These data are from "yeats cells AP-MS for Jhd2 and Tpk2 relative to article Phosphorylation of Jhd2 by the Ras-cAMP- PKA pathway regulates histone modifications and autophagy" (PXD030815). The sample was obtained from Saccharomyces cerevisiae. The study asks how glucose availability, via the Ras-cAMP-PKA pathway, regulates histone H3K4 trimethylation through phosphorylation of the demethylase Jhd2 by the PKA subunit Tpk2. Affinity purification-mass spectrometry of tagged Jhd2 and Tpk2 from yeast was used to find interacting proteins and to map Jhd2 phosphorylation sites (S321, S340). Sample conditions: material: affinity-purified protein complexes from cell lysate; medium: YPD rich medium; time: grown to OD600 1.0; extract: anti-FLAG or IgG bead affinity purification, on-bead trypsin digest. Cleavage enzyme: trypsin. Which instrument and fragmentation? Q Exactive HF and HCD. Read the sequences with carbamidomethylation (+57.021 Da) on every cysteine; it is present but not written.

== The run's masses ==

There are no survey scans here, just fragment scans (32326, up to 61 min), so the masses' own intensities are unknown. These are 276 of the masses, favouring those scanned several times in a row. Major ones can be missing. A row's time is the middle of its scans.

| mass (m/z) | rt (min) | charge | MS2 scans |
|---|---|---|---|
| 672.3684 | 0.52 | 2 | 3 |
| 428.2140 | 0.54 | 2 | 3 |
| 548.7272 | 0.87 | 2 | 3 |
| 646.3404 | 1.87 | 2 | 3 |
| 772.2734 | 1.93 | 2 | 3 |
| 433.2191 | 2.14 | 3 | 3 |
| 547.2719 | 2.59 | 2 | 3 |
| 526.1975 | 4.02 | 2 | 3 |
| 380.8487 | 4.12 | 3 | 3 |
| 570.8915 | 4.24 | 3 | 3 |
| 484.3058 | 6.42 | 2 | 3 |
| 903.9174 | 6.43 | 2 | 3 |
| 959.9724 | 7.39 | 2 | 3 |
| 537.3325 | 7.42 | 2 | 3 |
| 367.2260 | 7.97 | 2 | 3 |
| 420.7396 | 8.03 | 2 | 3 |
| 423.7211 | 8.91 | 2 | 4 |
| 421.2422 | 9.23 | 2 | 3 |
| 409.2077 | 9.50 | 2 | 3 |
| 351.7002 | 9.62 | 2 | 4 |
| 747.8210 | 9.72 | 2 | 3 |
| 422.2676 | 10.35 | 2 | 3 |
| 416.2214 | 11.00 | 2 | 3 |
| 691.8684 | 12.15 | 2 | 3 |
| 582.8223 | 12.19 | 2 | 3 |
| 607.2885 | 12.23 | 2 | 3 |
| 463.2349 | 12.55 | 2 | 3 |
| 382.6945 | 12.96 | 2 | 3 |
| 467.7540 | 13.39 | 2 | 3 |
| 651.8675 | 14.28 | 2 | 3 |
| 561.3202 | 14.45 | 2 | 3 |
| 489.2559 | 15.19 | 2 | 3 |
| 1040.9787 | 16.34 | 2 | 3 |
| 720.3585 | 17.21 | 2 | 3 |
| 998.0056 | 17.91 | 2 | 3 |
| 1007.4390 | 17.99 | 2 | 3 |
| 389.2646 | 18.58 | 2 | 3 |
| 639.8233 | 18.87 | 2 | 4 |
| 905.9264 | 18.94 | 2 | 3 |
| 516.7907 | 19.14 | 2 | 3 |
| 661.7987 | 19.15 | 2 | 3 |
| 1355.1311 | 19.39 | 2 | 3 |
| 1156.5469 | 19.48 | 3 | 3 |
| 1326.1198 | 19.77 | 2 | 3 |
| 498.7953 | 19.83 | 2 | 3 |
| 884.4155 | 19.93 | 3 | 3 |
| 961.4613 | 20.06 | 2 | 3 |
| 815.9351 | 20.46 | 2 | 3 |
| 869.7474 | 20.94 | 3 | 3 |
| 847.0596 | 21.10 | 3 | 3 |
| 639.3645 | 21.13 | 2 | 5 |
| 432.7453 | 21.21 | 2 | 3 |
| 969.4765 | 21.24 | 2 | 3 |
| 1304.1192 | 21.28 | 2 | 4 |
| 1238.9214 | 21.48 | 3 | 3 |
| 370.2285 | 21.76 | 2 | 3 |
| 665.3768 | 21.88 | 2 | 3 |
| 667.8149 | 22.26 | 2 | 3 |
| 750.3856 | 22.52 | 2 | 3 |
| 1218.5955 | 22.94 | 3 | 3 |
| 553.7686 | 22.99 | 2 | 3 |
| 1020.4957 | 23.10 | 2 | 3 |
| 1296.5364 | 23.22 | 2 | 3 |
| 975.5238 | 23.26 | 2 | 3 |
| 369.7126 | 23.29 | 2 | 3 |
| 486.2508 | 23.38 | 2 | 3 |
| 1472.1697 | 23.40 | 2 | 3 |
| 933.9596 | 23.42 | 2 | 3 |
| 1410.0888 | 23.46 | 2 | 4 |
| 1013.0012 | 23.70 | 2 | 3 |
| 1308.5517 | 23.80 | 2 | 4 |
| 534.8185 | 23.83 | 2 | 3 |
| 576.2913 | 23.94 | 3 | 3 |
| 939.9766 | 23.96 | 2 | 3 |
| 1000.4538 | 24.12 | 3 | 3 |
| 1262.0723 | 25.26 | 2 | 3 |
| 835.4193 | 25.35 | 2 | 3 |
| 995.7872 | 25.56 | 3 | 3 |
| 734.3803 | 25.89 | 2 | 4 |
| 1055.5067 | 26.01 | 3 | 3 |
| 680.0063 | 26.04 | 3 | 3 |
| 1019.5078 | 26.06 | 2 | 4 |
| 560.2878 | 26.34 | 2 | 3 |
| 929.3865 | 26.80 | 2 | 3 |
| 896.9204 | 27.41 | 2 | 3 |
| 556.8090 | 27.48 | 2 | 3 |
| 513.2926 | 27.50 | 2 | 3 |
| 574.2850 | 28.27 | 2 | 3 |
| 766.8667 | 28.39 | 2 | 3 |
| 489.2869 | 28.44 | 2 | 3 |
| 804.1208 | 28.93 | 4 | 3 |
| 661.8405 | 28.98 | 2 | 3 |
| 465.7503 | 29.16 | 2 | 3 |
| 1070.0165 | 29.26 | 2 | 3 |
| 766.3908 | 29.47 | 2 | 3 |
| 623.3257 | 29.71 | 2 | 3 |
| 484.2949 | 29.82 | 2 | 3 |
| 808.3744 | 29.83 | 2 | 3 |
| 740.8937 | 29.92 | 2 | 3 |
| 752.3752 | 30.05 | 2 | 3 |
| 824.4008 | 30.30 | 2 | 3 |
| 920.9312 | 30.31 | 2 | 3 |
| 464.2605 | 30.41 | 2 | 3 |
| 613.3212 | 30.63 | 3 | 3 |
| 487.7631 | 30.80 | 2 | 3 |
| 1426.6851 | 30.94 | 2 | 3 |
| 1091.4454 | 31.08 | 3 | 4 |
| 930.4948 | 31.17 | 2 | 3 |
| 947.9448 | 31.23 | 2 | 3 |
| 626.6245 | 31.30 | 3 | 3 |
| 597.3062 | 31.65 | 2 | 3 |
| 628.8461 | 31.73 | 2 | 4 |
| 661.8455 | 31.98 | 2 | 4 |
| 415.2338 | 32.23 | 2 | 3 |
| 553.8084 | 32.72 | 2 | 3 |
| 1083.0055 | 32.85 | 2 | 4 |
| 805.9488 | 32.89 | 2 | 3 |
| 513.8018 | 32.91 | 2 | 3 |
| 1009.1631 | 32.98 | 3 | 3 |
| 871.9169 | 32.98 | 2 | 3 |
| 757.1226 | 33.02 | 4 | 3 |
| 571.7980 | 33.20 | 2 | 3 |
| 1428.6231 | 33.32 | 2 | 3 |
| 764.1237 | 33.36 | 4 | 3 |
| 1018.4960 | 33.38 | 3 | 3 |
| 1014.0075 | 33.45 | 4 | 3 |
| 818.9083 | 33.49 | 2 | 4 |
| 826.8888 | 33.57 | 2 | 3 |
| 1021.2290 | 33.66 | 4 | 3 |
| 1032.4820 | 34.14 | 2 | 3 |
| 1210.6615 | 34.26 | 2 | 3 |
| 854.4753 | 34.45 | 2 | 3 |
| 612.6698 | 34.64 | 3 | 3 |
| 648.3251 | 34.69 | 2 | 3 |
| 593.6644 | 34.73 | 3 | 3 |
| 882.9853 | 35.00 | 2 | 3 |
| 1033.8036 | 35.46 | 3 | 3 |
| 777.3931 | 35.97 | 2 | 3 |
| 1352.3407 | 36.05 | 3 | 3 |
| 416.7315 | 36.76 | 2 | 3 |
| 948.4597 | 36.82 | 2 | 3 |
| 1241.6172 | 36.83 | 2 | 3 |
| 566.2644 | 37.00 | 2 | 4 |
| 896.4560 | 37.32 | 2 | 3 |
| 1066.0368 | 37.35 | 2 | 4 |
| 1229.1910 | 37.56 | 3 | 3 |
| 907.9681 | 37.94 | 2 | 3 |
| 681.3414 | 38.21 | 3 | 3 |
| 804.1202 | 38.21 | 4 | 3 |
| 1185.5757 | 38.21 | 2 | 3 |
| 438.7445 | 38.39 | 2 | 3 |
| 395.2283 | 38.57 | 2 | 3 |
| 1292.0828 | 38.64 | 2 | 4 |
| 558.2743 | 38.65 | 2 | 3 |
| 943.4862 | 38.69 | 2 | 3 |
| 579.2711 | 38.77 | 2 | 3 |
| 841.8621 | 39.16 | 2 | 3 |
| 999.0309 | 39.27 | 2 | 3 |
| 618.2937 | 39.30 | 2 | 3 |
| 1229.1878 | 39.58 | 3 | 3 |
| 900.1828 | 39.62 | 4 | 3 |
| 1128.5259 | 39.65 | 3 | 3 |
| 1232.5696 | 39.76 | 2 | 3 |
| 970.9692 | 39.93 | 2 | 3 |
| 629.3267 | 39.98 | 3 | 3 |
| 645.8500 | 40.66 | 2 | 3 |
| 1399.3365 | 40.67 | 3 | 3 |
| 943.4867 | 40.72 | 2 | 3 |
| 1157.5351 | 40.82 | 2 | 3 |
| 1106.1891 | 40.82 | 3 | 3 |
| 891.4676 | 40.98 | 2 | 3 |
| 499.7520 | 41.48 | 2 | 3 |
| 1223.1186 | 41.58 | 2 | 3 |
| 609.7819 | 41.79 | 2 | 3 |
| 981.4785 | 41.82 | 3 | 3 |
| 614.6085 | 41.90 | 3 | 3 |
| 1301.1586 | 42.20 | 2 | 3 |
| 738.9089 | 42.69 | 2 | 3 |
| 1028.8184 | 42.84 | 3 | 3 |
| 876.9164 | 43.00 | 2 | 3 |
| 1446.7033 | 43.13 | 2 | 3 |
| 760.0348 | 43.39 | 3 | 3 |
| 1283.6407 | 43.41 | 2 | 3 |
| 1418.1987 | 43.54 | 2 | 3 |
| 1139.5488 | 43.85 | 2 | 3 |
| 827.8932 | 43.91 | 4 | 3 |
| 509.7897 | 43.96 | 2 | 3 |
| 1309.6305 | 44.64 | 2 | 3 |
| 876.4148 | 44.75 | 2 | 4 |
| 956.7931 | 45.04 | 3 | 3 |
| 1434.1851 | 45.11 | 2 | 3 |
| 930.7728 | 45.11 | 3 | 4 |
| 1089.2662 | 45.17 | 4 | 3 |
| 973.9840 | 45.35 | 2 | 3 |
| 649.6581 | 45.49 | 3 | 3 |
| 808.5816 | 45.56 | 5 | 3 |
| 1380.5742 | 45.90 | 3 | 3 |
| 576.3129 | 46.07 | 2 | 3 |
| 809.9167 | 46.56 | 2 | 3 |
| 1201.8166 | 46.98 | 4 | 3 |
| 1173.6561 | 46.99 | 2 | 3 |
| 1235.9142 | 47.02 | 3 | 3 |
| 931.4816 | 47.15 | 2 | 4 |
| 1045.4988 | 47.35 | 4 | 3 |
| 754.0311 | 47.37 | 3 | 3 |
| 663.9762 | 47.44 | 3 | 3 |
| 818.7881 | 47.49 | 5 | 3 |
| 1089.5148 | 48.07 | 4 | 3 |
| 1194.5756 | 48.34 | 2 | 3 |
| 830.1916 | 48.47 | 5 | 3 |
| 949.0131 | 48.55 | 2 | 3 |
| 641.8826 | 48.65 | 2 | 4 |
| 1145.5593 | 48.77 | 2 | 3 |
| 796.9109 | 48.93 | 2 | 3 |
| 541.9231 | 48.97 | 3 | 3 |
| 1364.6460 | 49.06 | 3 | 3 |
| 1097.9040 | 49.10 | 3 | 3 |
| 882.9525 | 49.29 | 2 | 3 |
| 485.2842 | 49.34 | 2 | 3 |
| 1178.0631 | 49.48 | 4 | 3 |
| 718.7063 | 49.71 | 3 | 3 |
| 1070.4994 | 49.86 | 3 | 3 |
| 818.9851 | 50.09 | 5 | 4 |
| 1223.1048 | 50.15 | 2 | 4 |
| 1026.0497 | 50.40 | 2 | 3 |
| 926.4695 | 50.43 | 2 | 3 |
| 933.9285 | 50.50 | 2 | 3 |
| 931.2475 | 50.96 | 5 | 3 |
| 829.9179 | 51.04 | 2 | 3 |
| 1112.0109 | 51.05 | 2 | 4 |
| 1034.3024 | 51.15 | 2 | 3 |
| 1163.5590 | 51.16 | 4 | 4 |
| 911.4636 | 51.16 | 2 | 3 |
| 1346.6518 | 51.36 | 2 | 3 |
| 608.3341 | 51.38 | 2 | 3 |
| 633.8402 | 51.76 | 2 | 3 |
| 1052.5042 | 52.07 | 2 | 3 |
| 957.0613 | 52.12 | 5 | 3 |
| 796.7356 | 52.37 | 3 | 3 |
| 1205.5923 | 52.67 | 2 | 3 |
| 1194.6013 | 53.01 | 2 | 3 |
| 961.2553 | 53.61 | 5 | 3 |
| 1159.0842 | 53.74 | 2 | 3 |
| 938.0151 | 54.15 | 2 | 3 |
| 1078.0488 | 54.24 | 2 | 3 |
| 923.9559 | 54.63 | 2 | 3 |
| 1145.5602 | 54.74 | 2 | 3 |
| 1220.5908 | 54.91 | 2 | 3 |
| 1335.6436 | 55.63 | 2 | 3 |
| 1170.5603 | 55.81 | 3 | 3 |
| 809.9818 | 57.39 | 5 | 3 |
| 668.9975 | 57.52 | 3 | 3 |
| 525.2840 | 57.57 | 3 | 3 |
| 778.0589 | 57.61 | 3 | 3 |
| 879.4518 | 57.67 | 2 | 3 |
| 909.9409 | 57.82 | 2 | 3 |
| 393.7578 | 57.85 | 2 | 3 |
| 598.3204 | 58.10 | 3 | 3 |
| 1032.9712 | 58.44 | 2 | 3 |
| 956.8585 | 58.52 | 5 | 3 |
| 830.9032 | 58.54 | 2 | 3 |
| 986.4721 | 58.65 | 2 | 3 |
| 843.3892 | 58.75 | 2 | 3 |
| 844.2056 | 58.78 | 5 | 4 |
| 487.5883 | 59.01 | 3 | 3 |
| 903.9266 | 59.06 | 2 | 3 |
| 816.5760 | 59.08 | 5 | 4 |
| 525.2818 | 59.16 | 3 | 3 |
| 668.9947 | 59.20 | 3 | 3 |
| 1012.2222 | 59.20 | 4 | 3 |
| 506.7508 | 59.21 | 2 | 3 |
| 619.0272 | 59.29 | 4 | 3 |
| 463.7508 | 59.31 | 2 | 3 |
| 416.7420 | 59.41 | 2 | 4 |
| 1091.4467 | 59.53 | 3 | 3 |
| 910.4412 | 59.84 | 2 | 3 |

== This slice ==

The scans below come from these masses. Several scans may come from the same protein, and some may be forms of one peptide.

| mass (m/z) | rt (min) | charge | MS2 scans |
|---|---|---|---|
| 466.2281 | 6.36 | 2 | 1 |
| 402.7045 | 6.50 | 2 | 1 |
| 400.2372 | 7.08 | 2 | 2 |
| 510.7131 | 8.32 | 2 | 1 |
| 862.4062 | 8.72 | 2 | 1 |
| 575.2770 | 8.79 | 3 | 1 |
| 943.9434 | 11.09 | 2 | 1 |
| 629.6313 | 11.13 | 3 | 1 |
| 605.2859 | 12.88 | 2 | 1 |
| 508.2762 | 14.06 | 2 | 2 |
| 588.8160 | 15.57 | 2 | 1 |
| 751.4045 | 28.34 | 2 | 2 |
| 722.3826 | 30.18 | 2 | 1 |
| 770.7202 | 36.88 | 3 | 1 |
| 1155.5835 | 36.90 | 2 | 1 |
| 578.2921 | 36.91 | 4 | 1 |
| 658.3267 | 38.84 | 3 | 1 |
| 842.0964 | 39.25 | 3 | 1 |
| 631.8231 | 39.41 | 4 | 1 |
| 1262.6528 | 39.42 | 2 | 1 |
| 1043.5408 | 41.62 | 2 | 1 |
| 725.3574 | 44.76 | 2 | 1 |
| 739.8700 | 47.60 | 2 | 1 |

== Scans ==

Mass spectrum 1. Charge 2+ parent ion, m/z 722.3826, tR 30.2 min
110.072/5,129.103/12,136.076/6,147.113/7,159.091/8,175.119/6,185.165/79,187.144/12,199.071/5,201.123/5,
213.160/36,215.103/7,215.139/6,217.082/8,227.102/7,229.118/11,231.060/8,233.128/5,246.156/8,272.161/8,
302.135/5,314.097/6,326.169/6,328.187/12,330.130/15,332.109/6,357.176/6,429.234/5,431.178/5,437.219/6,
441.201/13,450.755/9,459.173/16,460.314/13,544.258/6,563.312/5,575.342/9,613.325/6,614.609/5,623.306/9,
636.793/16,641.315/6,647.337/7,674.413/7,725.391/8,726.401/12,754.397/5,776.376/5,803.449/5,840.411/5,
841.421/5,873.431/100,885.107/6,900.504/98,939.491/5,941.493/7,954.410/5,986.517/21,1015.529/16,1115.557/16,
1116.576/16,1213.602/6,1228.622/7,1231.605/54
Shortlist:
1) LVDTDPEVDSIIK | almost certain
Source protein: Serine hydroxymethyltransferase, cytosolic (SHM2, P37291)
Peak labels:
| m/z | ion |
|---|---|
| 900.504 | y8 |
| 185.165 | a2 |
| 1231.605 | y11 |
| 213.160 | b2 |
| 1015.529 | y9 |
| 1116.576 | y10 |
| 441.201 | int(DPEV) |
| 460.314 | y4 |
| 328.187 | b3 |
| 129.103 | y1-H2O |
| 229.118 | int(EV) |
| 623.306 | b6-H2O |
| 450.755 | y8^2+ |
| 575.342 | y5 |
| 217.082 | int(DT) |
| 674.413 | y6 |
| 147.113 | y1 |
| 215.103 | int(VD) |
| 227.102 | int(PE) |
| 332.109 | int(DTD) |
| 1213.602 | y11-H2O |
| 314.097 | int(DTD-H2O) |
| 326.169 | int(PEV) |
| 641.315 | b6 |
| 544.258 | b5 |
| 201.123 | int(SI) |
| 429.234 | b4 |
| 199.071 | int(DT-H2O) |
| 431.178 | int(VDTD) |
| 302.135 | int(VDS) |
| 803.449 | y7 |

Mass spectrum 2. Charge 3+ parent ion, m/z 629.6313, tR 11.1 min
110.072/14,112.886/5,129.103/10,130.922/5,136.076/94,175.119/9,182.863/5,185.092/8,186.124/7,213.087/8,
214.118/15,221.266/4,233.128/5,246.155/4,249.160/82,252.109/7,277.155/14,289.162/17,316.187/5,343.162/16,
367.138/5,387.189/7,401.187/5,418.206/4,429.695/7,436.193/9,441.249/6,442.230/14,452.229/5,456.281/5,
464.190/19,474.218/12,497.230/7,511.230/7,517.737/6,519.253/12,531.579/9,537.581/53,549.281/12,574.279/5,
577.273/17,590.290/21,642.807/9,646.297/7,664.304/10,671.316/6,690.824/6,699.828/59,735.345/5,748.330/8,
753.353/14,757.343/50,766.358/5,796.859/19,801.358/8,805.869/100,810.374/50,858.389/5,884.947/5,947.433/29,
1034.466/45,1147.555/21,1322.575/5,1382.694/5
Shortlist:
1) YLPDGGHLSHGYATENR | almost certain
Source protein: Serine hydroxymethyltransferase, cytosolic (SHM2, P37291)
Peak labels:
| m/z | ion |
|---|---|
| 805.869 | y15^2+ |
| 136.076 | imm Y |
| 249.160 | a2 |
| 699.828 | y13^2+ |
| 537.581 | y15^3+ |
| 757.343 | y14^2+ |
| 810.374 | y7 |
| 1034.466 | y9 |
| 947.433 | y8 |
| 590.290 | y5 |
| 1147.555 | y10 |
| 796.859 | y15-H2O^2+ |
| 464.190 | int(PDGGH) |
| 289.162 | y2 |
| 577.273 | int(PDGGHL) |
| 110.072 | imm H |
| 277.155 | b2 |
| 753.353 | y6 |
| 519.253 | y4 |
| 474.218 | y8^2+ |
| 175.119 | y1 |
| 642.807 | y11^2+ |
| 213.087 | int(PD) |
| 185.092 | int(PD-CO) |
| 252.109 | int(GGH) |
| 671.316 | y12^2+ |
| 517.737 | y9^2+ |
| 690.824 | y13-H2O^2+ |
| 735.345 | b14^2+ |
| 367.138 | int(DGGH) |
| 574.279 | y10^2+ |
| 418.206 | y3 |

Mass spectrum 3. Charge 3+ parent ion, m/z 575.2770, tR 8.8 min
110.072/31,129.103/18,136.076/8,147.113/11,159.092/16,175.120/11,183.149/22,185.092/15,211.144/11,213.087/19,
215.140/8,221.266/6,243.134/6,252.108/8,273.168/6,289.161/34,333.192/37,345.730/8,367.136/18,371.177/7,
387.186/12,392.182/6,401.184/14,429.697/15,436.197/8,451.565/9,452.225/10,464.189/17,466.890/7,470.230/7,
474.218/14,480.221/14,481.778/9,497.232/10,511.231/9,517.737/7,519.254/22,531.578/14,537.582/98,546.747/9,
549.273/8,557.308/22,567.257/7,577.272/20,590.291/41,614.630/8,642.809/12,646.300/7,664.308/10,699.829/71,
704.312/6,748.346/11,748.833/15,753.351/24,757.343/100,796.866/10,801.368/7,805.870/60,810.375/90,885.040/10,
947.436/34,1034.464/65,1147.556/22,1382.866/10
Compared with scan 2, this peptide measures about 163.06 Da lighter. Recurring here: scan 2's y9, y9^2+, y10, y11^2+, y13^2+, y14^2+, y15^2+ and y15^3+.
Shortlist:
1) LPDGGHLSHGYATENR | almost certain
Source protein: Serine hydroxymethyltransferase, cytosolic (SHM2, P37291)
Peak labels:
| m/z | ion |
|---|---|
| 757.343 | y14^2+ |
| 537.582 | y15^3+ |
| 810.375 | y7 |
| 699.829 | y13^2+ |
| 1034.464 | y9 |
| 805.870 | y15^2+ |
| 590.291 | y5 |
| 947.436 | y8 |
| 289.161 | y2 |
| 110.072 | imm H |
| 753.351 | y6 |
| 183.149 | a2 |
| 519.254 | y4 |
| 1147.556 | y10 |
| 577.272 | b6 |
| 213.087 | int(PD) |
| 367.136 | int(DGGH) |
| 464.189 | int(PDGGH) |
| 748.833 | y14-NH3^2+ |
| 185.092 | int(PD-CO) |
| 474.218 | y8^2+ |
| 642.809 | y11^2+ |
| 211.144 | b2 |
| 748.346 | y14-H2O^2+ |
| 175.120 | y1 |
| 796.866 | y15-H2O^2+ |
| 252.108 | int(GGH) |
| 136.076 | imm Y |
| 517.737 | y9^2+ |
| 466.890 | y13^3+ |

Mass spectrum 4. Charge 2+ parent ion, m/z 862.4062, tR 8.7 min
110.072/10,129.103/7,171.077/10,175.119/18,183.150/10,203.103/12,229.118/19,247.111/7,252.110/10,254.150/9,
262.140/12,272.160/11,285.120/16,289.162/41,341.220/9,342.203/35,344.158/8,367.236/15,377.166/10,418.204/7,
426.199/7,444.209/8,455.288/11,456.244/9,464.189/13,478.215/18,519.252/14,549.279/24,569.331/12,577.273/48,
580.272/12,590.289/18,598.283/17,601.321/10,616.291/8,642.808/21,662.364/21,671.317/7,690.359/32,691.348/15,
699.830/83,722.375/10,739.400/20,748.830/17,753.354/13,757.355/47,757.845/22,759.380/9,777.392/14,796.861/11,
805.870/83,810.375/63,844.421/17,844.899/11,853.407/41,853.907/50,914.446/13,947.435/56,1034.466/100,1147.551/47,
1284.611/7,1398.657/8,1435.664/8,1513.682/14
The same neutral mass as scan 3, at another charge and at about the same time. The peaks in common include that scan's y6, y7, y8, y9, y10, y11^2+, y13^2+ and y15^2+.
Shortlist:
1) LPDGGHLSHGYATENR | highly likely
Source protein: Serine hydroxymethyltransferase, cytosolic (SHM2, P37291)
Peak labels:
| m/z | ion |
|---|---|
| 1034.466 | y9 |
| 699.830 | y13^2+ |
| 805.870 | y15^2+ |
| 810.375 | y7 |
| 947.435 | y8 |
| 853.907 | p-NH3^2+ |
| 577.273 | b6 |
| 1147.551 | y10 |
| 853.407 | p-H2O^2+ |
| 289.162 | y2 |
| 690.359 | b7 |
| 549.279 | a6 |
| 642.808 | y11^2+ |
| 662.364 | a7 |
| 175.119 | y1 |
| 590.289 | y5 |
| 748.830 | y14-NH3^2+ |
| 777.392 | b8 |
| 1513.682 | y14 |
| 519.252 | y4 |
| 753.354 | y6 |
| 914.446 | b9 |
| 464.189 | int(PDGGH) |
| 796.861 | y15-H2O^2+ |
| 110.072 | imm H |
| 252.110 | int(GGH) |
| 183.150 | a2 |
| 759.380 | b8-H2O |
| 1435.664 | b14 |
| 1398.657 | y13 |
| 1284.611 | y11 |
| 671.317 | y12^2+ |
| 418.204 | y3 |

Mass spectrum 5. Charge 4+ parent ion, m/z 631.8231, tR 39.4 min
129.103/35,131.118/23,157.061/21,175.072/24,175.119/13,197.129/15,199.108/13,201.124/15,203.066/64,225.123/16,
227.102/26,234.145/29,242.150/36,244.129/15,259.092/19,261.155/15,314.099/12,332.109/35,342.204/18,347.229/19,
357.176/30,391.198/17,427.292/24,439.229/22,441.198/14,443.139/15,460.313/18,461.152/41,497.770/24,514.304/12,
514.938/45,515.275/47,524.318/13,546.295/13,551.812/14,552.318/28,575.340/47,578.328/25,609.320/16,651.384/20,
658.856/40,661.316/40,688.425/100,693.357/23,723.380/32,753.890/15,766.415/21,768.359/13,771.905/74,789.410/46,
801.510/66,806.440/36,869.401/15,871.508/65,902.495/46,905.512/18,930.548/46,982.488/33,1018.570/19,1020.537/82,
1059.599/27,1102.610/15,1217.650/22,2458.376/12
Shortlist:
1) ITSHLVDTDPEVDSIIKDEIER | almost certain
Source protein: Serine hydroxymethyltransferase, cytosolic (SHM2, P37291)
Peak labels:
| m/z | ion |
|---|---|
| 771.905 | y13^2+ |
| 515.275 | y13^3+ M+1 |
| 789.410 | y6 |
| 902.495 | y7 |
| 514.938 | y13^3+ |
| 658.856 | y11^2+ |
| 661.316 | y5 |
| 332.109 | int(DTD) |
| 982.488 | b9 |
| 723.380 | y12^2+ |
| 552.318 | b5 |
| 439.229 | b4 |
| 1217.650 | y10 |
| 766.415 | b7 |
| 651.384 | b6 |
| 609.320 | y10^2+ |
| 1102.610 | y9 |
| 197.129 | b2-H2O |
| 551.812 | y9^2+ |
| 441.198 | int(DPEV) |
| 546.295 | y4 |
| 524.318 | a5 |
| 175.119 | y1 |
| 314.099 | int(DTD-H2O) |

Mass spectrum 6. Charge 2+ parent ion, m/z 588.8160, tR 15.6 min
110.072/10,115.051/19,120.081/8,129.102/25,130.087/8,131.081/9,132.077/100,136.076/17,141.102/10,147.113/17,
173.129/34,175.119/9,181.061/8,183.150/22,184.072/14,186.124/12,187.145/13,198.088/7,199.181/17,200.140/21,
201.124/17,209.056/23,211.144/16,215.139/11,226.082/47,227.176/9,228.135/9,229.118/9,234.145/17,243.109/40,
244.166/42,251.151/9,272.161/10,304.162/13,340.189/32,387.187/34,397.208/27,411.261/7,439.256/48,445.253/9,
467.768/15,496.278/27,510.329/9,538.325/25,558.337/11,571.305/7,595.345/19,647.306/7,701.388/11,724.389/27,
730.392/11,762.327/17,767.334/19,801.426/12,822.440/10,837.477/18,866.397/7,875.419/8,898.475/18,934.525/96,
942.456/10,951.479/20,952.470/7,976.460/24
Shortlist:
1) NQPLEVVYSK | almost certain
Source protein: Serine/arginine (SR)-type shuttling mRNA binding protein NPL3 (NPL3, Q01560)
Peak labels:
| m/z | ion |
|---|---|
| 934.525 | y8 |
| 439.256 | int(PLEV) |
| 226.082 | b2-NH3 |
| 243.109 | b2 |
| 340.189 | int(PLE) |
| 397.208 | y3 |
| 724.389 | y6 |
| 496.278 | y4 |
| 538.325 | int(PLEVV) |
| 129.102 | y1-H2O |
| 595.345 | y5 |
| 837.477 | y7 |
| 234.145 | y2 |
| 136.076 | imm Y |
| 147.113 | y1 |
| 467.768 | y8^2+ |
| 701.388 | int(PLEVVY) |
| 130.087 | y1-NH3 |

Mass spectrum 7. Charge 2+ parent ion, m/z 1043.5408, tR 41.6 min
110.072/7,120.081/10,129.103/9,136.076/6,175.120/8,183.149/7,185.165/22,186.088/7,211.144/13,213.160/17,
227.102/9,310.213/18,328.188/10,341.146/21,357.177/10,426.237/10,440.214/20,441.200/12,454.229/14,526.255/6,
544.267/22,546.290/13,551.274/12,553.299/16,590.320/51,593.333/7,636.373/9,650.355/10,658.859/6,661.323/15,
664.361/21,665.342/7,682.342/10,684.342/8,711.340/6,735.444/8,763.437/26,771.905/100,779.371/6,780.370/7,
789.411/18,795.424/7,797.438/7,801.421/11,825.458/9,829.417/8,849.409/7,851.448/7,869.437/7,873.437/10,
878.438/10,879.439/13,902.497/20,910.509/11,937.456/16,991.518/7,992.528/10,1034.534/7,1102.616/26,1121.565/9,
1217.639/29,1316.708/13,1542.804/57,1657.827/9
Compared with scan 5, the neutral mass is about 438.20 Da lighter. Shared peaks include scan 5's y4, y5, y6, y7, y9, y10, y11^2+ and y13^2+.
Shortlist:
1) LVDTDPEVDSIIKDEIER | highly likely
Source protein: Serine hydroxymethyltransferase, cytosolic (SHM2, P37291)
Peak labels:
| m/z | ion |
|---|---|
| 771.905 | y13^2+ |
| 1542.804 | y13 |
| 1217.639 | y10 |
| 1102.616 | y9 |
| 185.165 | a2 |
| 544.267 | b5 |
| 902.497 | y7 |
| 789.411 | y6 |
| 213.160 | b2 |
| 937.456 | y16^2+ |
| 661.323 | y5 |
| 546.290 | y4 |
| 1316.708 | y11 |
| 441.200 | int(DPEV) |
| 328.188 | b3 |
| 227.102 | int(PE) |
| 1657.827 | y14 |
| 175.120 | y1 |
| 829.417 | y14^2+ |
| 1034.534 | p-H2O^2+ |
| 658.859 | y11^2+ |
| 526.255 | b5-H2O |

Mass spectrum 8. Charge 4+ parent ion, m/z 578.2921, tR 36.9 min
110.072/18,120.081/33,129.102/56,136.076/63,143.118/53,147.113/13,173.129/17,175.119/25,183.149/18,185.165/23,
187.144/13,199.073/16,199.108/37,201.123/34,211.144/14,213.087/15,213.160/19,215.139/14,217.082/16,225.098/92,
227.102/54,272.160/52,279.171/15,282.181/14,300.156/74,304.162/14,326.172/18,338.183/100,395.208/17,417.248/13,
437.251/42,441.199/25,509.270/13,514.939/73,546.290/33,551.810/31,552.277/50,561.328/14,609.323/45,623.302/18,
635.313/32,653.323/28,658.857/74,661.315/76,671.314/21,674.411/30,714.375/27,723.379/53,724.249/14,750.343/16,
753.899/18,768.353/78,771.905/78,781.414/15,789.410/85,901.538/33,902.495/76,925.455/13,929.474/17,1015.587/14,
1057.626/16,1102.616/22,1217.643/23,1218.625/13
Compared with scan 5, the neutral mass is about 214.12 Da lighter. The peaks in common include scan 5's y9, y9^2+, y10, y10^2+, y11^2+, y12^2+, y13^2+ and y13^3+. Moved by the same mass: scan 5's b4 to 225.098 (b2 here), b6 to 437.251 (b4 here), b7 to 552.277 (b5 here), b9 to 768.353 (b7 here).
Shortlist:
1) SHLVDTDPEVDSIIKDEIER | almost certain
Source protein: Serine hydroxymethyltransferase, cytosolic (SHM2, P37291)
Peak labels:
| m/z | ion |
|---|---|
| 338.183 | b3 |
| 225.098 | b2 |
| 789.410 | y6 |
| 768.353 | b7 |
| 771.905 | y13^2+ |
| 661.315 | y5 |
| 902.495 | y7 |
| 658.857 | y11^2+ |
| 514.939 | y13^3+ |
| 227.102 | int(PE) |
| 723.379 | y12^2+ |
| 552.277 | b5 |
| 609.323 | y10^2+ |
| 437.251 | b4 |
| 199.108 | int(PE-CO) |
| 201.123 | int(SI) |
| 546.290 | y4 |
| 635.313 | b6-H2O |
| 551.810 | y9^2+ |
| 653.323 | b6 |
| 714.375 | y12-H2O^2+ |
| 175.119 | y1 |
| 441.199 | int(DPEV) |
| 185.165 | int(LV-CO) |
| 1217.643 | y10 |
| 1102.616 | y9 |
| 213.160 | int(LV) |
| 110.072 | imm H |
| 326.172 | int(PEV) |
| 395.208 | y6^2+ |
| 173.129 | int(SI-CO) |
| 199.073 | int(DT-H2O) |
| 750.343 | b7-H2O |
| 217.082 | int(DT) |
| 213.087 | int(DP) |
| 304.162 | y2 |
| 1015.587 | y8 |
| 417.248 | y3 |

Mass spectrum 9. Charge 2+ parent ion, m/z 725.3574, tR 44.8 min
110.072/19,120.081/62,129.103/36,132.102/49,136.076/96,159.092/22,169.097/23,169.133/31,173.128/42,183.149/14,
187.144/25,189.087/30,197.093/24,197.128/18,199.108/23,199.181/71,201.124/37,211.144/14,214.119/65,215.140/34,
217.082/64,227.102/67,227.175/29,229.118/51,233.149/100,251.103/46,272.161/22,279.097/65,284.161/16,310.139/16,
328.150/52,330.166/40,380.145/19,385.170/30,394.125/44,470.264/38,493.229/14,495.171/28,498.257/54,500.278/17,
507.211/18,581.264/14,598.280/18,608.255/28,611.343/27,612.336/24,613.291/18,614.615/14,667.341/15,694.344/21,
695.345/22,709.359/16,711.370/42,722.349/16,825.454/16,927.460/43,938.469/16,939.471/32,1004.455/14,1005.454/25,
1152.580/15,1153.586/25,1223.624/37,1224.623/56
Shortlist:
1) VNPETGIIDYDTL | almost certain
Source protein: Serine hydroxymethyltransferase, cytosolic (SHM2, P37291)
Peak labels:
| m/z | ion |
|---|---|
| 233.149 | y2 |
| 136.076 | imm Y |
| 214.119 | b2 |
| 498.257 | int(PETGI) |
| 328.150 | int(PET) |
| 132.102 | y1 |
| 394.125 | int(DYD) |
| 711.370 | b7 |
| 330.166 | y3-H2O |
| 215.140 | y2-H2O |
| 939.471 | b9 |
| 385.170 | int(PETG) |
| 495.171 | int(DYDT) |
| 608.255 | y5-H2O |
| 197.093 | b2-NH3 |
| 272.161 | int(TGI) |
| 694.344 | b7-NH3 |
| 380.145 | int(YDT) |
| 598.280 | b6 |
| 507.211 | int(IDYD) |
| 310.139 | int(PET-H2O) |
| 493.229 | y4-H2O |
| 581.264 | b6-NH3 |

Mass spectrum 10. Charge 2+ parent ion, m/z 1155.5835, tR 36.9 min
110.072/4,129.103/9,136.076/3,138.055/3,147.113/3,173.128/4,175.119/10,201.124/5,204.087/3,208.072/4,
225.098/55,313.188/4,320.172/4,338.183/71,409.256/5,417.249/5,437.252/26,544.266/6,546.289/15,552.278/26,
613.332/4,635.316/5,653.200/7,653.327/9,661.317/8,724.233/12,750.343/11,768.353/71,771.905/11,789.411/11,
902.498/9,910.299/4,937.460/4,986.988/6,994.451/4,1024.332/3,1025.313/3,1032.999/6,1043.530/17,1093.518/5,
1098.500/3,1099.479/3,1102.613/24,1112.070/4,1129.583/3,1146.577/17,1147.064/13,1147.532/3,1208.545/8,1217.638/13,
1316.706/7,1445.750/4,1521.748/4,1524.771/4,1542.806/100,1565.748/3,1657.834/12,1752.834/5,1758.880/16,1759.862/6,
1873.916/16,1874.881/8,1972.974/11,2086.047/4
The same neutral mass as scan 8, in a different charge state and at about the same time. The peaks in common include that scan's y3, y4, y5, y6, y7, y9, y10 and y13^2+.
Shortlist:
1) SHLVDTDPEVDSIIKDEIER | highly likely
Source protein: Serine hydroxymethyltransferase, cytosolic (SHM2, P37291)
Peak labels:
| m/z | ion |
|---|---|
| 1542.806 | y13 |
| 768.353 | b7 |
| 338.183 | b3 |
| 225.098 | b2 |
| 552.278 | b5 |
| 437.252 | b4 |
| 1102.613 | y9 |
| 1146.577 | p-H2O^2+ |
| 1043.530 | y18^2+ |
| 1873.916 | y16 |
| 1758.880 | y15 |
| 546.289 | y4 |
| 1147.064 | p-NH3^2+ |
| 1217.638 | y10 |
| 1657.834 | y14 |
| 1972.974 | y17 |
| 771.905 | y13^2+ |
| 789.411 | y6 |
| 750.343 | b7-H2O |
| 175.119 | y1 |
| 653.327 | b6 |
| 902.498 | y7 |
| 661.317 | y5 |
| 1208.545 | b11 |
| 1316.706 | y11 |
| 986.988 | y17^2+ |
| 1093.518 | b10 |
| 201.124 | int(SI) |
| 635.316 | b6-H2O |
| 417.249 | y3 |
| 409.256 | a4 |
| 2086.047 | y18 |
| 994.451 | b9 |
| 320.172 | b3-H2O |
| 1112.070 | y19^2+ |
| 110.072 | imm H |
| 937.460 | y16^2+ |
| 1521.748 | b14 |
| 1445.750 | y12 |
| 173.128 | int(SI-CO) |

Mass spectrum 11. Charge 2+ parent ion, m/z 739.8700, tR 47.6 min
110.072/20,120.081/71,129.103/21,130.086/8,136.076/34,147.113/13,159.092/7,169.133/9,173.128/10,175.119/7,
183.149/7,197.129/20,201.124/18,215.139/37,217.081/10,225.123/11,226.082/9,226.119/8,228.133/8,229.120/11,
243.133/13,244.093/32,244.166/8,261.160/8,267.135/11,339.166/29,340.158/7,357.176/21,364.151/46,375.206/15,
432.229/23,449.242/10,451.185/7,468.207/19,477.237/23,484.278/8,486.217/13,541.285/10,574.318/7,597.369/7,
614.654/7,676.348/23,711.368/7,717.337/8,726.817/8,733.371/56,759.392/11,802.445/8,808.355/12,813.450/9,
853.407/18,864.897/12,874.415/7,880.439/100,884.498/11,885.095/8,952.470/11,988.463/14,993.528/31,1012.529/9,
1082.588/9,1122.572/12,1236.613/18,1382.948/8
Shortlist:
1) ELNEIFGPFGPMK | almost certain
Source protein: Serine/arginine (SR)-type shuttling mRNA binding protein NPL3 (NPL3, Q01560)
Peak labels:
| m/z | ion |
|---|---|
| 880.439 | y8 |
| 120.081 | imm F |
| 733.371 | y7 |
| 215.139 | a2 |
| 244.093 | int(NE) |
| 993.528 | y9 |
| 339.166 | b3-H2O |
| 432.229 | y4 |
| 676.348 | y6 |
| 357.176 | b3 |
| 129.103 | y1-H2O |
| 468.207 | b4-H2O |
| 1236.613 | y11 |
| 375.206 | y3 |
| 243.133 | b2 |
| 147.113 | y1 |
| 486.217 | b4 |
| 1122.572 | y10 |
| 225.123 | b2-H2O |
| 226.082 | int(NE-H2O) |
| 130.086 | y1-NH3 |
| 261.160 | int(IF) |
| 228.133 | int(LN) |

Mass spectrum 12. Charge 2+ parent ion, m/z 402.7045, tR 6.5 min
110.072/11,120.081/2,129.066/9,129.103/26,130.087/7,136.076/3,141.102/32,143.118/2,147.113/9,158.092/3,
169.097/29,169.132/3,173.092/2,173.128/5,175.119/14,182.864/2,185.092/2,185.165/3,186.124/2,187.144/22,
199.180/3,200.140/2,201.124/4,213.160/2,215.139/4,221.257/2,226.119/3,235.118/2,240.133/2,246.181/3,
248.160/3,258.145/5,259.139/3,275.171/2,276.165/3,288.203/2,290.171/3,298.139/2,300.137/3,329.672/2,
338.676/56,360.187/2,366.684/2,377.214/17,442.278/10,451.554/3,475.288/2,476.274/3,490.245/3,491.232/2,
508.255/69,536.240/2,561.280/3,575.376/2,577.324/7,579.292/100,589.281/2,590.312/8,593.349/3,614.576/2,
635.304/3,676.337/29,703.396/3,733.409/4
Shortlist:
1) GAPAMTTR | almost certain
Source protein: Serine hydroxymethyltransferase, cytosolic (SHM2, P37291)
Peak labels:
| m/z | ion |
|---|---|
| 579.292 | y5 |
| 508.255 | y4 |
| 338.676 | y6^2+ |
| 141.102 | int(AP-CO) |
| 169.097 | int(AP) |
| 377.214 | y3 |
| 175.119 | y1 |
| 129.066 | b2 |
| 226.119 | b3 |
| 276.165 | y2 |
| 259.139 | y2-NH3 |
| 158.092 | y1-NH3 |
| 490.245 | y4-H2O |
| 561.280 | y5-H2O |
| 300.137 | int(PAM) |
| 329.672 | y6-H2O^2+ |
| 491.232 | y4-NH3 |
| 240.133 | int(APA) |
| 360.187 | y3-NH3 |

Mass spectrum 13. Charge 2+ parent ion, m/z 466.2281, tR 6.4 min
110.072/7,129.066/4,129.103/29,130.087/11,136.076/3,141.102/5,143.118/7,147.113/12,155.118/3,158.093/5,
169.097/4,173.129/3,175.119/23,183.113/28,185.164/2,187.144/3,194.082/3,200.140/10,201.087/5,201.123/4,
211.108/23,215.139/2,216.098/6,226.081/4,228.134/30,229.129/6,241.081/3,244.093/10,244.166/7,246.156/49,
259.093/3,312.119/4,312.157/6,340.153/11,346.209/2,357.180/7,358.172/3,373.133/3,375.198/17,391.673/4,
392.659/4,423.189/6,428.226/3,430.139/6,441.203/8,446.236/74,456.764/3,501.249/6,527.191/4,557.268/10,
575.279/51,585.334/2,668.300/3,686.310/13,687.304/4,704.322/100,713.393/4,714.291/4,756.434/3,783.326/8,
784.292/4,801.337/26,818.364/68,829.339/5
Shortlist:
1) LNEEAEAR | almost certain
Source protein: Large ribosomal subunit protein eL19A (RPL19A, P0CX82)
Peak labels:
| m/z | ion |
|---|---|
| 704.322 | y6 |
| 446.236 | y4 |
| 818.364 | y7 |
| 575.279 | y5 |
| 246.156 | y2 |
| 228.134 | b2 |
| 801.337 | y7-NH3 |
| 175.119 | y1 |
| 211.108 | b2-NH3 |
| 375.198 | y3 |
| 340.153 | b3-NH3 |
| 557.268 | y5-H2O |
| 200.140 | a2 |
| 244.093 | int(NE) |
| 357.180 | b3 |
| 229.129 | y2-NH3 |
| 216.098 | int(NE-CO) |
| 201.087 | int(EA) |
| 158.093 | y1-NH3 |
| 226.081 | int(NE-H2O) |
| 241.081 | int(EE-H2O) |
| 373.133 | int(NEE) |
| 358.172 | y3-NH3 |
| 428.226 | y4-H2O |
| 259.093 | int(EE) |

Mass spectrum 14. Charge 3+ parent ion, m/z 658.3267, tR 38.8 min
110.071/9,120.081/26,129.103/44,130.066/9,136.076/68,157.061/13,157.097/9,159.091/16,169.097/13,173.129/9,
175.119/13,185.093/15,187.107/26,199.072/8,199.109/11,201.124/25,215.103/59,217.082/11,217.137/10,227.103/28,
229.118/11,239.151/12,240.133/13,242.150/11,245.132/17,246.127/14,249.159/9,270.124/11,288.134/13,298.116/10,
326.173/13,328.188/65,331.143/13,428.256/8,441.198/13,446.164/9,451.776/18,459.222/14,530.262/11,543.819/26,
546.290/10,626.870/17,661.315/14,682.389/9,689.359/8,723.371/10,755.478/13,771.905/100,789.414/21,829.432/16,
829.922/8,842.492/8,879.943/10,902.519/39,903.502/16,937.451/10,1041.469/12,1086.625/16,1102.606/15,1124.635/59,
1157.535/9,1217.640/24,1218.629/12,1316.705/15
Against scan 7, this peptide measures about 113.11 Da lighter. Shared peaks include that scan's y4, y5, y6, y9, y10, y11, y13^2+ and y16^2+.
Shortlist:
1) VDTDPEVDSIIKDEIER | almost certain
Source protein: Serine hydroxymethyltransferase, cytosolic (SHM2, P37291)
Peak labels:
| m/z | ion |
|---|---|
| 771.905 | y13^2+ |
| 215.103 | b2 |
| 187.107 | a2 |
| 1217.640 | y10 |
| 789.414 | y6 |
| 1102.606 | y9 |
| 1316.705 | y11 |
| 661.315 | y5 |
| 441.198 | int(DPEV) |
| 175.119 | y1 |
| 326.173 | int(PEV) |
| 879.943 | y15^2+ |
| 546.290 | y4 |
| 937.451 | y16^2+ |
| 723.371 | y12^2+ |

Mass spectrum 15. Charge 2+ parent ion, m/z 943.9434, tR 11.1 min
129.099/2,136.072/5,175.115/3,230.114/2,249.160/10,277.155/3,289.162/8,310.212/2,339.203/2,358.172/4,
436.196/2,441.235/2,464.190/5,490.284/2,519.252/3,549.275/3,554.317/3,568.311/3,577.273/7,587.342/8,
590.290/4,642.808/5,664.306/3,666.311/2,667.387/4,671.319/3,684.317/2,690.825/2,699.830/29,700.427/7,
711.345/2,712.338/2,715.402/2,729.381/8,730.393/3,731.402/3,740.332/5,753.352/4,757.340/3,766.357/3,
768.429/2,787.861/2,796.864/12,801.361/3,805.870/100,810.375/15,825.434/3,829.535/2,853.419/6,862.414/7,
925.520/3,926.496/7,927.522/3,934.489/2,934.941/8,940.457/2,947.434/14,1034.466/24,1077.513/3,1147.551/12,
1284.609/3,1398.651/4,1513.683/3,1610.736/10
Same neutral mass as scan 2, in a different charge state and at about the same time. The peaks in common include scan 2's y8, y9, y10, y11^2+, y12^2+, y13^2+, y14^2+ and y15^2+.
Shortlist:
1) YLPDGGHLSHGYATENR | almost certain
Source protein: Serine hydroxymethyltransferase, cytosolic (SHM2, P37291)
Peak labels:
| m/z | ion |
|---|---|
| 805.870 | y15^2+ |
| 699.830 | y13^2+ |
| 1034.466 | y9 |
| 810.375 | y7 |
| 947.434 | y8 |
| 1147.551 | y10 |
| 796.864 | y15-H2O^2+ |
| 249.160 | a2 |
| 1610.736 | y15 |
| 934.941 | p-H2O^2+ |
| 289.162 | y2 |
| 862.414 | y16^2+ |
| 577.273 | int(PDGGHL) |
| 853.419 | b8 |
| 642.808 | y11^2+ |
| 740.332 | b7 |
| 464.190 | int(PDGGH) |
| 590.290 | y5 |
| 1398.651 | y13 |
| 753.352 | y6 |
| 519.252 | y4 |
| 1284.609 | y11 |
| 671.319 | y12^2+ |
| 1513.683 | y14 |
| 277.155 | b2 |
| 757.340 | y14^2+ |
| 1077.513 | b10 |
| 712.338 | a7 |
| 940.457 | b9 |
| 690.825 | y13-H2O^2+ |

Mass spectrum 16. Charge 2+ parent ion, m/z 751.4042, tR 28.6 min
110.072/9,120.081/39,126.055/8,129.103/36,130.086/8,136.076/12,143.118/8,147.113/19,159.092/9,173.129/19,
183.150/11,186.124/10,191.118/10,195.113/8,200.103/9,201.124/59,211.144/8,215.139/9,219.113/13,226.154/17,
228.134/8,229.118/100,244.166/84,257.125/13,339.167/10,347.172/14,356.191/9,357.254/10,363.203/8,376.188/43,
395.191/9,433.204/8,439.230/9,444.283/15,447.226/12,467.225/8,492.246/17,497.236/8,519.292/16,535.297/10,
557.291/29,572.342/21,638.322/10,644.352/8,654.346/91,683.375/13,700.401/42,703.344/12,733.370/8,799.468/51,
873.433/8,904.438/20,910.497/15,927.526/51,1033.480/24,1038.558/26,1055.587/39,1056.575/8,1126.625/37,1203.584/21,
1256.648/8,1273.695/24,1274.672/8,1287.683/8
Shortlist:
1) VEFAQQVQQSLPK | almost certain
Source protein: Serine hydroxymethyltransferase, cytosolic (SHM2, P37291)
Peak labels:
| m/z | ion |
|---|---|
| 229.118 | b2 |
| 244.166 | y2 |
| 201.124 | a2 |
| 927.526 | y8 |
| 799.468 | y7 |
| 376.188 | b3 |
| 700.401 | y6 |
| 120.081 | imm F |
| 1055.587 | y9 |
| 1126.625 | y10 |
| 129.103 | y1-H2O |
| 1038.558 | y9-NH3 |
| 1273.695 | y11 |
| 572.342 | y5 |
| 147.113 | y1 |
| 226.154 | y2-H2O |
| 519.292 | y9-H2O^2+ |
| 444.283 | y4 |
| 910.497 | y8-NH3 |
| 347.172 | int(FAQ) |
| 257.125 | int(QQ) |
| 683.375 | y6-NH3 |
| 219.113 | int(FA) |
| 447.226 | b4 |
| 703.344 | b6 |
| 183.150 | int(LP-CO) |
| 357.254 | y3 |
| 191.118 | int(FA-CO) |
| 200.103 | int(AQ) |
| 356.191 | int(QQV) |
| 228.134 | int(QV) |
| 130.086 | y1-NH3 |
| 211.144 | int(LP) |

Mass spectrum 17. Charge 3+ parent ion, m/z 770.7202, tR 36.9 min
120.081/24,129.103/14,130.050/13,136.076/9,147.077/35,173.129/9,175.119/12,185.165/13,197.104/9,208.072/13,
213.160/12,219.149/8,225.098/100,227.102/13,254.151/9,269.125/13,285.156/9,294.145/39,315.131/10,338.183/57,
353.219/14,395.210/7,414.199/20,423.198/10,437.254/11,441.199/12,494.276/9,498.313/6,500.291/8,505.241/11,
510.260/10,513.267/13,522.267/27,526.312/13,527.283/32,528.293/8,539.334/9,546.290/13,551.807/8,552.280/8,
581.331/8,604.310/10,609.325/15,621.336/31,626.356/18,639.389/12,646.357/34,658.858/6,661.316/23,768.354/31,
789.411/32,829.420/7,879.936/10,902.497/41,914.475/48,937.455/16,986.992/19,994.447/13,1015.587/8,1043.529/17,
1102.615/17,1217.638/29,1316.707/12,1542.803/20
Same neutral mass as scan 8, at another charge and at about the same time. Recurring here: that scan's y6^2+, y7, y8, y9, y9^2+, y10, y10^2+ and y11^2+.
Shortlist:
1) SHLVDTDPEVDSIIKDEIER | almost certain
Source protein: Serine hydroxymethyltransferase, cytosolic (SHM2, P37291)
Peak labels:
| m/z | ion |
|---|---|
| 225.098 | b2 |
| 338.183 | b3 |
| 902.497 | y7 |
| 789.411 | y6 |
| 768.354 | b7 |
| 1217.638 | y10 |
| 661.316 | y5 |
| 1542.803 | y13 |
| 986.992 | y17^2+ |
| 1102.615 | y9 |
| 1043.529 | y18^2+ |
| 937.455 | y16^2+ |
| 609.325 | y10^2+ |
| 546.290 | y4 |
| 227.102 | int(PE) |
| 994.447 | b9 |
| 185.165 | int(LV-CO) |
| 213.160 | int(LV) |
| 175.119 | y1 |
| 1316.707 | y11 |
| 441.199 | int(DPEV) |
| 437.254 | b4 |
| 879.936 | y15^2+ |
| 197.104 | a2 |
| 1015.587 | y8 |
| 551.807 | y9^2+ |
| 552.280 | b5 |
| 395.210 | y6^2+ |
| 829.420 | y14^2+ |
| 658.858 | y11^2+ |

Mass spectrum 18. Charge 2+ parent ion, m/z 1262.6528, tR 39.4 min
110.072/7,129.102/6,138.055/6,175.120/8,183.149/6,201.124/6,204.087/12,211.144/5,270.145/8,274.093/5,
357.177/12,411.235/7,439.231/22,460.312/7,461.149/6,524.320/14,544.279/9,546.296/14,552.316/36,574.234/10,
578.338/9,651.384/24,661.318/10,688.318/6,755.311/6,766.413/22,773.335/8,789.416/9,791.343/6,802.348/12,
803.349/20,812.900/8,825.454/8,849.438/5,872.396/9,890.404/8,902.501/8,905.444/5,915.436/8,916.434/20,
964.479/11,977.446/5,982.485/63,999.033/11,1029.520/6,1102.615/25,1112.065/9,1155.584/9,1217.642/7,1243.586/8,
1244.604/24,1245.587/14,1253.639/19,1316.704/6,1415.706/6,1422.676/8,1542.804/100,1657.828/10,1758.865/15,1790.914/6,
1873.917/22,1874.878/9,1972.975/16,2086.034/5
The same neutral mass as scan 5, at another charge and at about the same time. Shared peaks include scan 5's b9, y1, y4, y5, y6, y7, y9 and y10.
Shortlist:
1) ITSHLVDTDPEVDSIIKDEIER | highly likely
Source protein: Serine hydroxymethyltransferase, cytosolic (SHM2, P37291)
Peak labels:
| m/z | ion |
|---|---|
| 1542.804 | y13 |
| 982.485 | b9 |
| 552.316 | b5 |
| 1102.615 | y9 |
| 651.384 | b6 |
| 439.231 | b4 |
| 1873.917 | y16 |
| 766.413 | b7 |
| 1253.639 | p-H2O^2+ |
| 1972.975 | y17 |
| 1758.865 | y15 |
| 546.296 | y4 |
| 524.320 | a5 |
| 964.479 | b9-H2O |
| 1657.828 | y14 |
| 661.318 | y5 |
| 1155.584 | y20^2+ |
| 789.416 | y6 |
| 1112.065 | y19^2+ |
| 175.120 | y1 |
| 1422.676 | b13 |
| 902.501 | y7 |
| 1217.642 | y10 |
| 110.072 | imm H |
| 411.235 | a4 |
| 201.124 | int(SI) |
| 1316.704 | y11 |
| 849.438 | b8-H2O |

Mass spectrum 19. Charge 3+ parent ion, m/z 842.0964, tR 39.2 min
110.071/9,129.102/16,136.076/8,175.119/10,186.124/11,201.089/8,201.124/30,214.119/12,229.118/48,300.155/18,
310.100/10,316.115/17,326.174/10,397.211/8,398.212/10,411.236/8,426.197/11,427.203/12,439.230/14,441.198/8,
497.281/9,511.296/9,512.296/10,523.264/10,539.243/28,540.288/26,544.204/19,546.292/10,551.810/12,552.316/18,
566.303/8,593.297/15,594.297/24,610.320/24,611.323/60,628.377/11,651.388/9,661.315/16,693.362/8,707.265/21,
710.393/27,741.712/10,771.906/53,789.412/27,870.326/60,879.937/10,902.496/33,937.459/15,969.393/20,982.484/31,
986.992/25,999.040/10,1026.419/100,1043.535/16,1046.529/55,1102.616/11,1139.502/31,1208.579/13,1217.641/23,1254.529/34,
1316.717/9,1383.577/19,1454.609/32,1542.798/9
Same neutral mass as scan 5, in a different charge state and at about the same time. Recurring here: that scan's y4, y5, y6, y7, y9, y9^2+, y10 and y13^2+.
Shortlist:
1) ITSHLVDTDPEVDSIIKDEIER | almost certain
Source protein: Serine hydroxymethyltransferase, cytosolic (SHM2, P37291)
Peak labels:
| m/z | ion |
|---|---|
| 771.906 | y13^2+ |
| 902.496 | y7 |
| 982.484 | b9 |
| 789.412 | y6 |
| 986.992 | y17^2+ |
| 1217.641 | y10 |
| 552.316 | b5 |
| 661.315 | y5 |
| 1043.535 | y18^2+ |
| 937.459 | y16^2+ |
| 439.230 | b4 |
| 1208.579 | b11 |
| 551.810 | y9^2+ |
| 1102.616 | y9 |
| 879.937 | y15^2+ |
| 741.712 | y19^3+ |
| 326.174 | int(PEV) |
| 175.119 | y1 |
| 546.292 | y4 |
| 1542.798 | y13 |
| 651.388 | b6 |
| 1316.717 | y11 |
| 110.071 | imm H |
| 441.198 | int(DPEV) |
| 411.236 | a4 |

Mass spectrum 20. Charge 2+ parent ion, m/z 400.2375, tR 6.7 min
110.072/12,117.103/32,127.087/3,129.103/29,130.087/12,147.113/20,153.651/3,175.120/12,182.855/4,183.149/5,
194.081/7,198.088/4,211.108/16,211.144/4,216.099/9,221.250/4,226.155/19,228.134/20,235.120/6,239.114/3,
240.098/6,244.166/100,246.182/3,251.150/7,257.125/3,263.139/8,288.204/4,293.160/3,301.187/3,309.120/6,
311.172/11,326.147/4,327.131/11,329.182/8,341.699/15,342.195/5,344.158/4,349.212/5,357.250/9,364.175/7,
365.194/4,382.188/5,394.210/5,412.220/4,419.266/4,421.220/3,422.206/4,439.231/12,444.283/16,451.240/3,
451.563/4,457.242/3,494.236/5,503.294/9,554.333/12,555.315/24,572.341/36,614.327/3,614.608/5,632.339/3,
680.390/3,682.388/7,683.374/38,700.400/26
Relative to scan 16, the neutral mass is about 702.33 Da lighter. Recurring here: that scan's y1, y2, y3, y4, y5 and y6.
Shortlist:
1) VQQSLPK | almost certain
Source protein: Serine hydroxymethyltransferase, cytosolic (SHM2, P37291)
Peak labels:
| m/z | ion |
|---|---|
| 244.166 | y2 |
| 683.374 | y6-NH3 |
| 572.341 | y5 |
| 129.103 | y1-H2O |
| 700.400 | y6 |
| 555.315 | y5-NH3 |
| 147.113 | y1 |
| 228.134 | b2 |
| 226.155 | y2-H2O |
| 211.108 | b2-NH3 |
| 444.283 | y4 |
| 341.699 | y6-H2O^2+ |
| 554.333 | y5-H2O |
| 130.087 | y1-NH3 |
| 311.172 | int(QSL-H2O) |
| 216.099 | int(QS) |
| 357.250 | y3 |
| 329.182 | int(QSL) |
| 682.388 | y6-H2O |
| 183.149 | int(LP-CO) |
| 344.158 | int(QQS) |
| 198.088 | int(QS-H2O) |
| 326.147 | int(QQS-H2O) |
| 211.144 | int(LP) |
| 457.242 | int(QQSL) |
| 257.125 | int(QQ) |

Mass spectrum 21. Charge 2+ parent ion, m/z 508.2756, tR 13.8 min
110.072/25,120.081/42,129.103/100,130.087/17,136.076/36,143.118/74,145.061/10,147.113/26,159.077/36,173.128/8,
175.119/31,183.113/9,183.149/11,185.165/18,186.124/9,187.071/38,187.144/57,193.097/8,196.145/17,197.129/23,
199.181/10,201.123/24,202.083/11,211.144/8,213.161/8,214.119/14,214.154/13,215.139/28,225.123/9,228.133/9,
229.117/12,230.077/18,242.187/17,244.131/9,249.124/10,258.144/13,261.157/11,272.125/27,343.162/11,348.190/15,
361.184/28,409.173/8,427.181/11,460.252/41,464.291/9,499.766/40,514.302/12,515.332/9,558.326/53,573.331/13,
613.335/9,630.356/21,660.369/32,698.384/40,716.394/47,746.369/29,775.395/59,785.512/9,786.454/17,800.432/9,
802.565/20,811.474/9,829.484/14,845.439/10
Shortlist:
1) DALGTPLSNK | almost certain
Source protein: Serine hydroxymethyltransferase, cytosolic (SHM2, P37291)
Peak labels:
| m/z | ion |
|---|---|
| 129.103 | y1-H2O |
| 558.326 | y5 |
| 716.394 | y7 |
| 499.766 | p-NH3^2+ |
| 698.384 | y7-H2O |
| 187.071 | b2 |
| 159.077 | a2 |
| 147.113 | y1 |
| 130.087 | y1-NH3 |
| 348.190 | y3 |
| 829.484 | y8 |
| 261.157 | y2 |
| 244.131 | y2-NH3 |
| 811.474 | y8-H2O |

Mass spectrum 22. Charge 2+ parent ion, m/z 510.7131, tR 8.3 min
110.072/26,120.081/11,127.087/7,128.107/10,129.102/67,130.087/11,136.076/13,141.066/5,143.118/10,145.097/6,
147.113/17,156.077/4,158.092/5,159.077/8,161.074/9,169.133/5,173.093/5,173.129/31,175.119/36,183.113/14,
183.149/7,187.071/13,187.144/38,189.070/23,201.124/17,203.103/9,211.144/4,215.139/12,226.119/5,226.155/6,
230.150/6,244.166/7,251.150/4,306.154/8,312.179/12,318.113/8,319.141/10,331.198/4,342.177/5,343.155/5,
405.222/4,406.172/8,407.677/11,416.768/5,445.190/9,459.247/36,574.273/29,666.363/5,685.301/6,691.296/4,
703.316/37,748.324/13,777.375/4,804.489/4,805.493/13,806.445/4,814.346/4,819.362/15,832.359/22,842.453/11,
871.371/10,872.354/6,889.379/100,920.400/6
Shortlist:
1) MGEEDFHR | almost certain
Source protein: Serine hydroxymethyltransferase, cytosolic (SHM2, P37291)
Peak labels:
| m/z | ion |
|---|---|
| 889.379 | y7 |
| 703.316 | y5 |
| 175.119 | y1 |
| 459.247 | y3 |
| 574.273 | y4 |
| 110.072 | imm H |
| 189.070 | b2 |
| 832.359 | y6 |
| 187.071 | int(GE) |
| 312.179 | y2 |
| 407.677 | y6-H2O^2+ |
| 120.081 | imm F |
| 871.371 | y7-H2O |
| 445.190 | y7^2+ |
| 161.074 | a2 |
| 159.077 | int(GE-CO) |
| 318.113 | b3 |
| 872.354 | y7-NH3 |
| 685.301 | y5-H2O |
| 158.092 | y1-NH3 |
| 343.155 | y5-H2O^2+ |
| 814.346 | y6-H2O |

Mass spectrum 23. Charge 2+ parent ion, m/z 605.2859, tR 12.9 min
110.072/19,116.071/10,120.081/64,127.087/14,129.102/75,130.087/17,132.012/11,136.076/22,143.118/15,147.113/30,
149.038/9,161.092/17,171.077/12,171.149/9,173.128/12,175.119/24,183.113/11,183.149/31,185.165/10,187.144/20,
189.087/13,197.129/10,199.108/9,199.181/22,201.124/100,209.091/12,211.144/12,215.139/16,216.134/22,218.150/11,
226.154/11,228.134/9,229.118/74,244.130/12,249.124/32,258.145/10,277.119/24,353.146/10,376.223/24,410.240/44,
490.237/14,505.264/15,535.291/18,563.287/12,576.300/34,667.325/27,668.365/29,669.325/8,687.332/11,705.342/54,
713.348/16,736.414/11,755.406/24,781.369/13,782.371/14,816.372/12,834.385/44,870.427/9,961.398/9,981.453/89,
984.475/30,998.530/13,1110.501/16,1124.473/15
Shortlist:
1) VEFEEAESAAK | almost certain
Source protein: Serine/arginine (SR)-type shuttling mRNA binding protein NPL3 (NPL3, Q01560)
Peak labels:
| m/z | ion |
|---|---|
| 201.124 | a2 |
| 981.453 | y9 |
| 129.102 | y1-H2O |
| 229.118 | b2 |
| 120.081 | imm F |
| 705.342 | y7 |
| 834.385 | y8 |
| 576.300 | y6 |
| 249.124 | int(EF-CO) |
| 147.113 | y1 |
| 376.223 | y4 |
| 277.119 | int(EF) |
| 130.087 | y1-NH3 |
| 1110.501 | y10 |
| 505.264 | y5 |
| 816.372 | y8-H2O |
| 244.130 | y5-H2O^2+ |
| 687.332 | y7-H2O |
| 218.150 | y2 |

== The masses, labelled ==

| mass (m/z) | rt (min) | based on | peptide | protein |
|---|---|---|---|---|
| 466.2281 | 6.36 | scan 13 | LNEEAEAR | RPL19A |
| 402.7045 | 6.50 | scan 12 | GAPAMTTR | SHM2 |
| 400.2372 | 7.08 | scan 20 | VQQSLPK | SHM2 |
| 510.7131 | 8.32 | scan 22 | MGEEDFHR | SHM2 |
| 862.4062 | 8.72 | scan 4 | LPDGGHLSHGYATENR | SHM2 |
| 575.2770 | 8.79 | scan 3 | LPDGGHLSHGYATENR | SHM2 |
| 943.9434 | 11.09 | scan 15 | YLPDGGHLSHGYATENR | SHM2 |
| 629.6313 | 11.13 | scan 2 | YLPDGGHLSHGYATENR | SHM2 |
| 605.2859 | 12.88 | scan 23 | VEFEEAESAAK | NPL3 |
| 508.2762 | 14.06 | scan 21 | DALGTPLSNK | SHM2 |
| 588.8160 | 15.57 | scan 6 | NQPLEVVYSK | NPL3 |
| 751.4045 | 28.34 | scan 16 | VEFAQQVQQSLPK | SHM2 |
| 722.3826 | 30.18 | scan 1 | LVDTDPEVDSIIK | SHM2 |
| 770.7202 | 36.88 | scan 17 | SHLVDTDPEVDSIIKDEIER | SHM2 |
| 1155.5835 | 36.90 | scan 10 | SHLVDTDPEVDSIIKDEIER | SHM2 |
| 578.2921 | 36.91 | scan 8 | SHLVDTDPEVDSIIKDEIER | SHM2 |
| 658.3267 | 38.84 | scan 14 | VDTDPEVDSIIKDEIER | SHM2 |
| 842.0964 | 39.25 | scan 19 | ITSHLVDTDPEVDSIIKDEIER | SHM2 |
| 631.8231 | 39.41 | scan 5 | ITSHLVDTDPEVDSIIKDEIER | SHM2 |
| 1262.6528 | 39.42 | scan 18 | ITSHLVDTDPEVDSIIKDEIER | SHM2 |
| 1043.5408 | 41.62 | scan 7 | LVDTDPEVDSIIKDEIER | SHM2 |
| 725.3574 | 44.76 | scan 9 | VNPETGIIDYDTL | SHM2 |
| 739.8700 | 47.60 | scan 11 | ELNEIFGPFGPMK | NPL3 |

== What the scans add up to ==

- Scans 1, 2, 3, 4, 5, 7, 8, 9, 10, 12, 14, 15, 16, 17, 18, 19, 20, 21 and 22: 13 peptides of Serine hydroxymethyltransferase, cytosolic (SHM2, P37291). These scans cover residues 13-34, 54-63, 133-149, 165-177, 395-402, 404-411 and 420-432 of its 469 residues.
- Scans 6, 11 and 23: 3 peptides of Serine/arginine (SR)-type shuttling mRNA binding protein NPL3 (NPL3, Q01560). These scans cover residues 140-152, 163-173 and 185-194 of its 414 residues.